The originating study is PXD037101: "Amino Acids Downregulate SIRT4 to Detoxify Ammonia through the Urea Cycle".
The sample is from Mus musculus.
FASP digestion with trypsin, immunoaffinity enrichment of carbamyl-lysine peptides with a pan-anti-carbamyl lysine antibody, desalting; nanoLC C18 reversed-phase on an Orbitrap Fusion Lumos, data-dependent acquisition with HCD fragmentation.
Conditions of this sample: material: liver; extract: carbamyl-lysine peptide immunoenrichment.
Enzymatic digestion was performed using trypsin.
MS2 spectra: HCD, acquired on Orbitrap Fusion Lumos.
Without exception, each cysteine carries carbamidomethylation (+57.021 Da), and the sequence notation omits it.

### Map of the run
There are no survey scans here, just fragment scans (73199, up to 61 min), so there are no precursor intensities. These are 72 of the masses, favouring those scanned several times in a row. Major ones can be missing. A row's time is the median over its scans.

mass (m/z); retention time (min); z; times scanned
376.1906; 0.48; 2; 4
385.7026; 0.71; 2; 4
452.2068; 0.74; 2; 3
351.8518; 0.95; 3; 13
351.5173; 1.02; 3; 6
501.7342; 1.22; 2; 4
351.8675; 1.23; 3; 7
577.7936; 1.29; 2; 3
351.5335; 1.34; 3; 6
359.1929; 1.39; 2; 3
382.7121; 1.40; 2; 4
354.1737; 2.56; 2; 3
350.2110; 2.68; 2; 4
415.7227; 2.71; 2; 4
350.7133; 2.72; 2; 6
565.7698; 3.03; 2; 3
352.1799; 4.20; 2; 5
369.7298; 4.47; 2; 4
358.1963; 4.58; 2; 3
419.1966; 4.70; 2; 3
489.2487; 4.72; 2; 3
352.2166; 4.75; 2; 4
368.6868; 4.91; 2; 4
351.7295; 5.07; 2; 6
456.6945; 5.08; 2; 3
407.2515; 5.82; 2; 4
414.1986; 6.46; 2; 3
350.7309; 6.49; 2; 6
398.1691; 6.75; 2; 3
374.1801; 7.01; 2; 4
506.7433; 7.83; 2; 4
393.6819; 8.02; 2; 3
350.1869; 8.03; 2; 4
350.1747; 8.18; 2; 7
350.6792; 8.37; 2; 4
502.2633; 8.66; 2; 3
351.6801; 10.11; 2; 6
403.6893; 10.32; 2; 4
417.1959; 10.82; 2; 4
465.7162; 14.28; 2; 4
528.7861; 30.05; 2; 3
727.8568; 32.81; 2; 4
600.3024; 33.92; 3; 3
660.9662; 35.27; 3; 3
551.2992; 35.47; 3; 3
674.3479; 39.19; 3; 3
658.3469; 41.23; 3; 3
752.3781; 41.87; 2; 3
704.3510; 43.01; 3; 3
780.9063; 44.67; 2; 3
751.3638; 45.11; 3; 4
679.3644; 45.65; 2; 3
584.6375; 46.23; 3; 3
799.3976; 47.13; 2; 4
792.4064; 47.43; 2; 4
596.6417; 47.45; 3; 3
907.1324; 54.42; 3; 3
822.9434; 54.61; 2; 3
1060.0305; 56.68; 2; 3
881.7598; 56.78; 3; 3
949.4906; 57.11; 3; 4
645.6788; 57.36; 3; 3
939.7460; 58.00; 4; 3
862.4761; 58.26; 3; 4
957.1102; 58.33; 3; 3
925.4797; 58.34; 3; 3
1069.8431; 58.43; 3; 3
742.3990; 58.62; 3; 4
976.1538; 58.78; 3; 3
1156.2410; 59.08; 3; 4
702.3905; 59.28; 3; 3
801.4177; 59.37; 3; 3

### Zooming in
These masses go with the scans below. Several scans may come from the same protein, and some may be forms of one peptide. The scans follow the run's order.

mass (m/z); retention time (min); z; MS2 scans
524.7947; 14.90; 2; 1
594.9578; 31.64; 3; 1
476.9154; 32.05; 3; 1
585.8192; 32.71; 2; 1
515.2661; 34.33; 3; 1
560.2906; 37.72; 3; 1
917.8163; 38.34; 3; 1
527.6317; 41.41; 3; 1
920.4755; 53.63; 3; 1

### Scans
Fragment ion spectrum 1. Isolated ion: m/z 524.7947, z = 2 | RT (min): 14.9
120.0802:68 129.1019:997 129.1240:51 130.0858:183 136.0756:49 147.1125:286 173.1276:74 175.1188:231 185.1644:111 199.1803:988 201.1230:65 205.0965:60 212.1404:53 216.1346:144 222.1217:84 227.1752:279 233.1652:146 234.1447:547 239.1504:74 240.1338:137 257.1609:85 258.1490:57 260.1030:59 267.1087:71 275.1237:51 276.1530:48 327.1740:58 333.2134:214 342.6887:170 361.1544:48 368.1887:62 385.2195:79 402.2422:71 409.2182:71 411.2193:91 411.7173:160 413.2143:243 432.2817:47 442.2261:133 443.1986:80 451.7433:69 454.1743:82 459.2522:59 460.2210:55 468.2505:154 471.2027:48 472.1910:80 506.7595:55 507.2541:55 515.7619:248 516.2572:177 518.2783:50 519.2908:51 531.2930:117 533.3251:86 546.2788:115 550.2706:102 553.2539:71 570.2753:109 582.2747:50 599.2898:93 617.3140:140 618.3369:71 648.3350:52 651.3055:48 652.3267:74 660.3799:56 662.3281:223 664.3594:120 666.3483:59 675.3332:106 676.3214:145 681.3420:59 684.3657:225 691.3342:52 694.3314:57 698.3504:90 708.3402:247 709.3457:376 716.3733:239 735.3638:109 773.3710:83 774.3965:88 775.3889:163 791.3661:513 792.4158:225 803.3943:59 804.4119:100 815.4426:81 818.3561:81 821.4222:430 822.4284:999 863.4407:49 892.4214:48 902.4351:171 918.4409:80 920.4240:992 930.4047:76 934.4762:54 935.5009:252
Peptide matches:
* KQQMTVVSK (0.99)
From: Aminomethyltransferase, mitochondrial (Amt, Q8CFA2)
Interpreted peaks: y1-H2O = 129.10, y2 = 234.14, y1 = 147.11, b6 = 716.37, y3 = 333.21, y1-NH3 = 130.09, b4 = 516.26, y2-H2O = 216.13, b5 = 617.31, b2-NH3 = 240.13, y6 = 664.36, b5-H2O = 599.29, y5 = 533.33, b2 = 257.16, b7 = 815.44, b3 = 385.22, b2-H2O = 239.15, b8(2+) = 451.74, b3-NH3 = 368.19, QMTV internal = 460.22, QMT internal = 361.15, y4 = 432.28

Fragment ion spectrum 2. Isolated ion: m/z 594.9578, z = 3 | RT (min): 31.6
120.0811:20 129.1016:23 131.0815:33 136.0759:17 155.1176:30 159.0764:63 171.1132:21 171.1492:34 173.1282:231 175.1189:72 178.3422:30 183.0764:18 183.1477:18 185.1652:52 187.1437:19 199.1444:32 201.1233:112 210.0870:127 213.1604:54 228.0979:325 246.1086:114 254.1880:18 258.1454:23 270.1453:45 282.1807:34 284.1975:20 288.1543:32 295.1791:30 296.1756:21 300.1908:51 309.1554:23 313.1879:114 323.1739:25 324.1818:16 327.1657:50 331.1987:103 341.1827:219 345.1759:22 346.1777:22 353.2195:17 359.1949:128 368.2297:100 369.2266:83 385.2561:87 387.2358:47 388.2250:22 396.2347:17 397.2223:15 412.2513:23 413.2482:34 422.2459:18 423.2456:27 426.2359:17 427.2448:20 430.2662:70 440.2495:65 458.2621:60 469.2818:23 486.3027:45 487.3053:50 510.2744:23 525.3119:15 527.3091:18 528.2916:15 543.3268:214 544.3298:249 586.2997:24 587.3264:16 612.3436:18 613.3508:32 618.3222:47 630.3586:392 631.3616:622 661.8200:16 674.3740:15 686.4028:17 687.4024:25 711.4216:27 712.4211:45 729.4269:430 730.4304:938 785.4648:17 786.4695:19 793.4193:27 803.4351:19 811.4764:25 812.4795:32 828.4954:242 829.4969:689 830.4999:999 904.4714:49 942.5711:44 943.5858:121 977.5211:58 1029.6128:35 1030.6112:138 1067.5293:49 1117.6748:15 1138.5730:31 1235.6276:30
Peptide matches:
* TVEMSPAYTEEELKR (0.90)
From: Nucleobindin-1 (Nucb1, Q02819)
Interpreted peaks: a2 = 173.13, b2 = 201.12, y1 = 175.12, y8 = 1067.53, y7 = 904.47, y10(2+) = 618.32, y9 = 1138.57, y10 = 1235.63, y6 = 803.44, imm. Y = 136.08, y11(2+) = 661.82, y5 = 674.37
Probable second peptide in the scan: ASSIVVSGTPIR (2+, m/z 593.84): b2 = 159.08, b3 = 246.11, b4 = 359.19, y3 = 385.26, b5 = 458.26, y4 = 486.30, y5 = 543.33, y6 = 630.36, y7 = 729.43, y8 = 828.50

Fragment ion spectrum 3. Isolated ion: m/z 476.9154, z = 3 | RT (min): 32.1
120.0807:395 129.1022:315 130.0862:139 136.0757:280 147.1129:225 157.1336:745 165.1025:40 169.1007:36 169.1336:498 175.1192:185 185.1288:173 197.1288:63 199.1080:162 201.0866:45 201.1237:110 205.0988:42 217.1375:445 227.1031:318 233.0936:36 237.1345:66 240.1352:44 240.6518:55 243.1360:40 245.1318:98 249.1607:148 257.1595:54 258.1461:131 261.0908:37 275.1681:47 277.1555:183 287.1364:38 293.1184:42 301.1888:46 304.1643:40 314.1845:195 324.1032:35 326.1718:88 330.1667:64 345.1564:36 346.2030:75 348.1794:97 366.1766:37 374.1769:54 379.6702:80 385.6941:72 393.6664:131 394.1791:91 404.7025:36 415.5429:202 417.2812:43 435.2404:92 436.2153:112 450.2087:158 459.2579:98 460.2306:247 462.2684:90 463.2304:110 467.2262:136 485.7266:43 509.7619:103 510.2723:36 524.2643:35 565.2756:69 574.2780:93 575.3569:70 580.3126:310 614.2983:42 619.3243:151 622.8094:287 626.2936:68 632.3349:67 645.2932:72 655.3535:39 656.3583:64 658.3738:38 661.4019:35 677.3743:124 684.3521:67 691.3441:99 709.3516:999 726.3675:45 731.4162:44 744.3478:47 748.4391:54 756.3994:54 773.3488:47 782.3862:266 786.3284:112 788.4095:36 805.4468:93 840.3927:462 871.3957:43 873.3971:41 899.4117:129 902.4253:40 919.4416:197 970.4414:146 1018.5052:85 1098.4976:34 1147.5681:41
Peptide matches:
* ALPEVHYCLAQK (0.99)
From: Galactose-1-phosphate uridylyltransferase (Galt, Q03249)
Interpreted peaks: a2 = 157.13, y1-H2O = 129.10, y10(2+) = 622.81, imm. Y = 136.08, y6 = 782.39, y7(2+) = 460.23, y1 = 147.11, y10(3+) = 415.54, y7 = 919.44, b2 = 185.13, y5 = 619.32, b8 = 970.44, y1-NH3 = 130.09, y2-NH3 = 258.15, PEVHYC internal = 786.33, PEVH internal = 463.23, y8(2+) = 509.76, y9(2+) = 574.28, PEV internal = 326.17, y8 = 1018.51, y3 = 346.20, y9-H2O(2+) = 565.28, PEVHY internal = 626.29, y2-H2O = 257.16, y2 = 275.17, b8(2+) = 485.73, y10-NH3(2+) = 614.30, y9 = 1147.57, y7-NH3 = 902.43, EVH internal = 366.18, CLA internal = 345.16

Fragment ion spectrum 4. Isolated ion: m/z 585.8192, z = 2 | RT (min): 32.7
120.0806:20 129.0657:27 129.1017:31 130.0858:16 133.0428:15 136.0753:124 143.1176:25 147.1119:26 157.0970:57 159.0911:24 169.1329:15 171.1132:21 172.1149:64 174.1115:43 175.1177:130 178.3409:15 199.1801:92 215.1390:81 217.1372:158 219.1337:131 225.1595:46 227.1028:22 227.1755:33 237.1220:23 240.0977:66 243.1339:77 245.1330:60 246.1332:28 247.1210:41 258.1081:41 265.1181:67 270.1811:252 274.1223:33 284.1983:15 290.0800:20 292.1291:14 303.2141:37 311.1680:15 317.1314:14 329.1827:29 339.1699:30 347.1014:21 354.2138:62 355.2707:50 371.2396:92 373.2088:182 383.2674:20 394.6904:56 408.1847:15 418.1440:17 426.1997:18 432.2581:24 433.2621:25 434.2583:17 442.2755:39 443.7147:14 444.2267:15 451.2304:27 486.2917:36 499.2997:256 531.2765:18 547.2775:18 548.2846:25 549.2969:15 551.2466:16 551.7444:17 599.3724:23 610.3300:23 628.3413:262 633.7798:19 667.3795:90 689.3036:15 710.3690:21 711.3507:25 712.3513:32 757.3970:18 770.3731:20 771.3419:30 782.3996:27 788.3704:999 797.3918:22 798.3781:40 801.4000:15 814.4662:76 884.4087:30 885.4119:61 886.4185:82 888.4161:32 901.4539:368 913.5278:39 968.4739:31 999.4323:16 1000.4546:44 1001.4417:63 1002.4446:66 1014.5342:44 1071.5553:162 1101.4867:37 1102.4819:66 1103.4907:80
Peptide matches:
* VGLICEGAPVR (0.99)
From: Aminomethyltransferase, mitochondrial (Amt, Q8CFA2)
Interpreted peaks: y7 = 788.37, y8 = 901.45, y6 = 628.34, y5 = 499.30, b3 = 270.18, y10 = 1071.56, y1 = 175.12, y3 = 371.24, LI-CO internal = 199.18, EGA-H2O internal = 240.10, y3-NH3 = 354.21, b2 = 157.10, y7(2+) = 394.69, a4 = 355.27, y9 = 1014.53, EGA internal = 258.11, y4 = 442.28, LI internal = 227.18, IC internal = 274.12, a2 = 129.10, y7-NH3 = 771.34, GA internal = 129.07, y8(2+) = 451.23, b7-H2O = 711.35, GL-CO internal = 143.12, y6-H2O = 610.33, GL internal = 171.11, CEG internal = 347.10, CE internal = 290.08, b4 = 383.27, imm. C(cam) = 133.04, GLIC internal = 444.23, GLI internal = 284.20

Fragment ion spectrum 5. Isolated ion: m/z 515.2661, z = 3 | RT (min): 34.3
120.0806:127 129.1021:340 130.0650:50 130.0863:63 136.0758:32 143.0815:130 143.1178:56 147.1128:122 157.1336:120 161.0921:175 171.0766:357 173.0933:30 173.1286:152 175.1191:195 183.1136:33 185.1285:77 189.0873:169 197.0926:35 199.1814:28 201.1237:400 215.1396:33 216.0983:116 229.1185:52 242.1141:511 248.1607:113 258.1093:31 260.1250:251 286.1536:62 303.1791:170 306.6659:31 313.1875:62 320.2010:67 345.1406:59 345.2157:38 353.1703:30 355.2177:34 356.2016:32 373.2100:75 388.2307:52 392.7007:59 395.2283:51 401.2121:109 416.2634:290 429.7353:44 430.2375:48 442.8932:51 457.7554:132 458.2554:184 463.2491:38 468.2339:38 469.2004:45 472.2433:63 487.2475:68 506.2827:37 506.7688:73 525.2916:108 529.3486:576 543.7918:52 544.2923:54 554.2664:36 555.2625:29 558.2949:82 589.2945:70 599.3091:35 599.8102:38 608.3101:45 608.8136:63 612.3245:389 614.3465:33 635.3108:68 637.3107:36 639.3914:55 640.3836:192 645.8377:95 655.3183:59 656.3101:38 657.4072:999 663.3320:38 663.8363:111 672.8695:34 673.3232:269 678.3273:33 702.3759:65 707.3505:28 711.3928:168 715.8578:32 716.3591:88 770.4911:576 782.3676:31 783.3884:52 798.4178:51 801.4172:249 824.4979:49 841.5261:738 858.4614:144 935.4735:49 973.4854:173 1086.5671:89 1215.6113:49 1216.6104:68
Peptide matches:
* LSQELDFVSHNVR (0.99)
From: Nucleobindin-1 (Nucb1, Q02819)
Interpreted peaks: b2 = 201.12, y5 = 612.32, y1 = 175.12, y8 = 973.49, y6 = 711.39, a2 = 173.13, y7 = 858.46, imm. F = 120.08, y11-NH3(2+) = 663.84, y4 = 525.29, y9 = 1086.57, y8(2+) = 487.25, y10 M+1 = 1216.61, y10(2+) M+1 = 608.81, SQE internal = 345.14, y9(2+) M+1 = 544.29, y9(2+) = 543.79, y3 = 388.23, y10 = 1215.61, y7(2+) M+1 = 430.24, y10(2+) = 608.31, y7(2+) = 429.74, y11-H2O(2+) = 663.33, y10-H2O(2+) M+1 = 599.81, y10-H2O(2+) = 599.31, b2-H2O = 183.11, y12(2+) = 715.86, y6(2+) = 356.20, y5(2+) = 306.67, y12-NH3(2+) = 707.35
Probable second peptide in the scan: DLKDYFTK (2+, m/z 515.27): y1 = 147.11, b2 = 229.12, y2 = 248.16, y3 = 395.23, b4 = 472.24, y4 = 558.29, b5 = 635.31, y5 = 673.32, y6 = 801.42

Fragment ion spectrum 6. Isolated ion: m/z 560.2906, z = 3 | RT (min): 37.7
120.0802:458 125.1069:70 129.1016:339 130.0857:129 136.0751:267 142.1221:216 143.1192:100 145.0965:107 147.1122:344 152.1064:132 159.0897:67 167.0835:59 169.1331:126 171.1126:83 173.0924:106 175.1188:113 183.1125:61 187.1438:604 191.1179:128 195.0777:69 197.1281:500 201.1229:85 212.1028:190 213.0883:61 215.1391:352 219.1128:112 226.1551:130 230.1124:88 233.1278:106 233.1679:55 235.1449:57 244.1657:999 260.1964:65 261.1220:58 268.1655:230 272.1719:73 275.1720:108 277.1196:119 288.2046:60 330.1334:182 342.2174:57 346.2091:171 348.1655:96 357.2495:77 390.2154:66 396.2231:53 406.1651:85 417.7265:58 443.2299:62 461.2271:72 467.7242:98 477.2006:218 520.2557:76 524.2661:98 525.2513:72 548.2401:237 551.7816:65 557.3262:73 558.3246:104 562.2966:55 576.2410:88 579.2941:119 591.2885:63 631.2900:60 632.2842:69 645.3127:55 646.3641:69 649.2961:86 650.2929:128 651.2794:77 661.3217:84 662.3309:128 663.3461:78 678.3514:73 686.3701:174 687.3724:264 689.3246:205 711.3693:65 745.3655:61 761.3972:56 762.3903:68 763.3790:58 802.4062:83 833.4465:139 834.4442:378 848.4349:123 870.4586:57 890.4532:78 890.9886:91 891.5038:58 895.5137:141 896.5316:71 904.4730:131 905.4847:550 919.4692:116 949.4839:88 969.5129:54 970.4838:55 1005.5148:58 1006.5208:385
Peptide matches:
* QEPNLQVDHMNLLK (0.40)
From: Nucleobindin-1 (Nucb1, Q02819), if the peptide is right
Interpreted peaks: y4(2+) = 244.17, y3(2+) = 187.14, y1 = 147.11, y1-H2O = 129.10, y1-NH3 = 130.09, a2 = 230.11, y2 = 260.20, y12(2+) = 711.37, y7 = 870.46, y8 = 969.51
Probable second peptide in the scan: LTAFEEAIPK (2+, m/z 559.81): b2 = 215.14, y3 = 357.25, y5 = 557.33, y6 = 686.37, y8 = 904.47

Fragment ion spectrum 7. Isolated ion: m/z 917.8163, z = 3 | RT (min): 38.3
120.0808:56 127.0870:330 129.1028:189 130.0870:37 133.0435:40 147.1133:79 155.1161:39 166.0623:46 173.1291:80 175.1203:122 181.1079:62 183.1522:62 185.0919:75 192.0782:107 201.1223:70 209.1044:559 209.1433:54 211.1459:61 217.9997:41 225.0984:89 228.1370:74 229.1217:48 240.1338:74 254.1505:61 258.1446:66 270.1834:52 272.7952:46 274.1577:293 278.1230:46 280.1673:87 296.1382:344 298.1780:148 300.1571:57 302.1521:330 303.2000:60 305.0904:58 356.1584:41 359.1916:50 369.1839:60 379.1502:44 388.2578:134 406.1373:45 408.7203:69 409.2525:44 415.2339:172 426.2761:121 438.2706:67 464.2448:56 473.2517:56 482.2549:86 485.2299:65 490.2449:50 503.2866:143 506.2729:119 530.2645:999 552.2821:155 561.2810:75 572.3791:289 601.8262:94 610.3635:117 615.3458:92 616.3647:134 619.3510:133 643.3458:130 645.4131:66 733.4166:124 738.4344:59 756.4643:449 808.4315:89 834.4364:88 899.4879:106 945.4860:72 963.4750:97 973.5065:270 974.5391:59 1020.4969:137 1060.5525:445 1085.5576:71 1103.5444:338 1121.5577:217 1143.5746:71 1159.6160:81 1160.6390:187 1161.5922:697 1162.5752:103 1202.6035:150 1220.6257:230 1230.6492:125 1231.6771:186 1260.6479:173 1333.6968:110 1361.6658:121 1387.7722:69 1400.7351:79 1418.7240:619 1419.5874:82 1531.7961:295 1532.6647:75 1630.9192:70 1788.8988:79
Peptide matches:
* AHSPILNTEGTVIGTVTSGCPSPSLKK (0.99)
From: Aminomethyltransferase, mitochondrial (Amt, Q8CFA2)
Interpreted peaks: y11 = 1161.59, y14 = 1418.72, b2 = 209.10, y7 = 756.46, y10 = 1060.55, b3 = 296.14, b11-H2O = 1103.54, y15 = 1531.80, y5 = 572.38, y9 = 973.51, b12 = 1220.63, b11 = 1121.56, y1-H2O = 129.10, y12 = 1260.65, b11-H2O(2+) = 552.28, b12-H2O = 1202.60, SPI internal = 298.18, b10 = 1020.50, b6 = 619.35, b5 = 506.27, b13 = 1333.70, b9 = 963.48, HS internal = 225.10, b8 = 834.44, SPI-H2O internal = 280.17, b9(2+) = 482.25, TV-CO internal = 173.13, y1 = 147.11, y14-H2O = 1400.74, SP internal = 185.09, b11(2+) = 561.28, GTV-H2O internal = 240.13, b9-H2O = 945.49, y11-H2O = 1143.57, TV internal = 201.12, b8-H2O(2+) = 408.72, PILN internal = 438.27, GTV internal = 258.14, a2 = 181.11, PI internal = 211.15, SGC internal = 305.09, b9-H2O(2+) = 473.25, VIG internal = 270.18, GTVT internal = 359.19, b3-H2O = 278.12, TSGC internal = 406.14, imm. C(cam) = 133.04, y1-NH3 = 130.09

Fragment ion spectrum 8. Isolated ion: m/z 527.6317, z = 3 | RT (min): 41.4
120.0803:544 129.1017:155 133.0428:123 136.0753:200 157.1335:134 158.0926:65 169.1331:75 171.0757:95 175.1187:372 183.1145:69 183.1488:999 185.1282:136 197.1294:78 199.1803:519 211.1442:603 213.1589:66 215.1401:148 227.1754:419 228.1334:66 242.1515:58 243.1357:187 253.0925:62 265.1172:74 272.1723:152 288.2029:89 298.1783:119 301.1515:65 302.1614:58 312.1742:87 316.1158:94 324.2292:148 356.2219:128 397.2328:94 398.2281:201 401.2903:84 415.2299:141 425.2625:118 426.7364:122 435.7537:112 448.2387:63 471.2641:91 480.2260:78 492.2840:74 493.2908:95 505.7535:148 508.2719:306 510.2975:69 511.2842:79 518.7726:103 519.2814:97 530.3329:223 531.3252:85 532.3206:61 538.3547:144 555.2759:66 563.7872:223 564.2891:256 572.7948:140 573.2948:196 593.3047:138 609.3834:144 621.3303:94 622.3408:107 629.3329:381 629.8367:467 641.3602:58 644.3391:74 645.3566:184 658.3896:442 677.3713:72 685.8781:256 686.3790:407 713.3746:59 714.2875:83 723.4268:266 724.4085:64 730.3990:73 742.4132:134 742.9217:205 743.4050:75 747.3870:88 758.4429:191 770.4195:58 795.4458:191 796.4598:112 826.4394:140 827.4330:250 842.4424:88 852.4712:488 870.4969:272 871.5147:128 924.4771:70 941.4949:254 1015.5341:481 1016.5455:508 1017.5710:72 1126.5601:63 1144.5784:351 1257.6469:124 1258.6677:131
Peptide matches:
* PLLLEYGHQELLR (0.99)
From: Galactose-1-phosphate uridylyltransferase (Galt, Q03249)
Interpreted peaks: a2 = 183.15, b2 = 211.14, y8 M+1 = 1016.55, y7 = 852.47, y8 = 1015.53, y10(2+) M+1 = 629.84, y5 = 658.39, y11(2+) M+1 = 686.38, y10(2+) = 629.33, y1 = 175.12, y9 = 1144.58, y8(2+) = 508.27, y9-H2O(2+) M+1 = 564.29, y11(2+) = 685.88, y9-H2O(2+) = 563.79, y4 = 530.33, y12(2+) M+1 = 742.92, y6(2+) = 398.23, imm. Y = 136.08, y9(2+) M+1 = 573.29, y6 = 795.45, b3 = 324.23, y9(2+) = 572.79, y12(2+) = 742.41, LLE internal = 356.22, y10 = 1257.65, y7(2+) = 426.74, LLEY internal = 519.28, y2 = 288.20, y3 = 401.29, y11-NH3(2+) = 677.37, y1-NH3 = 158.09, y9-H2O = 1126.56, y5-NH3 = 641.36

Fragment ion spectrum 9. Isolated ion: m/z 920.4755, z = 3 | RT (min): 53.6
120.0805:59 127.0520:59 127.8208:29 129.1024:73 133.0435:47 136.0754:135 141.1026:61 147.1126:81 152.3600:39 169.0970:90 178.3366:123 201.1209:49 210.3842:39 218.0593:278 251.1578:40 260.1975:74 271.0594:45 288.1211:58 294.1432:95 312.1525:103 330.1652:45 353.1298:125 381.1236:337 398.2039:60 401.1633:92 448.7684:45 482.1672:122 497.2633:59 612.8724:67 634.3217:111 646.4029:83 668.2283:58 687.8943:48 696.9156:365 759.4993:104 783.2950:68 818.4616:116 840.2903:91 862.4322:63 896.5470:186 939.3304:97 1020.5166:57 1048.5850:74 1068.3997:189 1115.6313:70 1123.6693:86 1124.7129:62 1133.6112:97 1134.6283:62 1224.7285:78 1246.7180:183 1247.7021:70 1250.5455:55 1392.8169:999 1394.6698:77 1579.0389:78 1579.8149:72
Peptide matches:
* CGYTGEDGVEISVPATGAVHLATTLLK (0.90)
From: Aminomethyltransferase, mitochondrial (Amt, Q8CFA2)
Interpreted peaks: y14 = 1392.82, y14(2+) = 696.92, b3 = 381.12, b2 = 218.06, b10 = 1068.40, y8 = 896.55, imm. Y = 136.08, a3 = 353.13, b4 = 482.17, y7 = 759.50, EIS-H2O internal = 312.15, EDGV internal = 401.16, b8 = 840.29, PA internal = 169.10, y11 = 1123.67, y6 = 646.40, y1 = 147.11, y12 = 1224.73, y2 = 260.20, y1-H2O = 129.10, y12(2+) = 612.87, PA-CO internal = 141.10, PATGA internal = 398.20, b6 = 668.23, TGE internal = 288.12, a1 = 133.04, EIS internal = 330.17

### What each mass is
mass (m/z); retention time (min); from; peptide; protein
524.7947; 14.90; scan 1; KQQMTVVSK; Amt
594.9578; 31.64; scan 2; TVEMSPAYTEEELKR; Nucb1
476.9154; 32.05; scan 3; ALPEVHYCLAQK; Galt
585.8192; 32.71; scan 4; VGLICEGAPVR; Amt
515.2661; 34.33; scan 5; LSQELDFVSHNVR; Nucb1
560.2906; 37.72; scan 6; QEPNLQVDHMNLLK (only a guess); Nucb1, if the peptide is right
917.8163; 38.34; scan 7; AHSPILNTEGTVIGTVTSGCPSPSLKK; Amt
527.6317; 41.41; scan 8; PLLLEYGHQELLR; Galt
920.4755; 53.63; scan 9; CGYTGEDGVEISVPATGAVHLATTLLK; Amt

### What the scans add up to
- Scans 1, 4, 7 and 9: 4 peptides of Aminomethyltransferase, mitochondrial (Amt, Q8CFA2). These scans cover residues 223-249, 321-358 and 383-391 of its 403 residues.
- Scans 2 and 5: 2 peptides of Nucleobindin-1 (Nucb1, Q02819). These scans cover residues 84-96 and 334-348 of its 459 residues. Scan 6 may belong here too.
- Scans 3 and 8: 2 peptides of Galactose-1-phosphate uridylyltransferase (Galt, Q03249). These scans cover residues 216-228 and 360-371 of its 379 residues.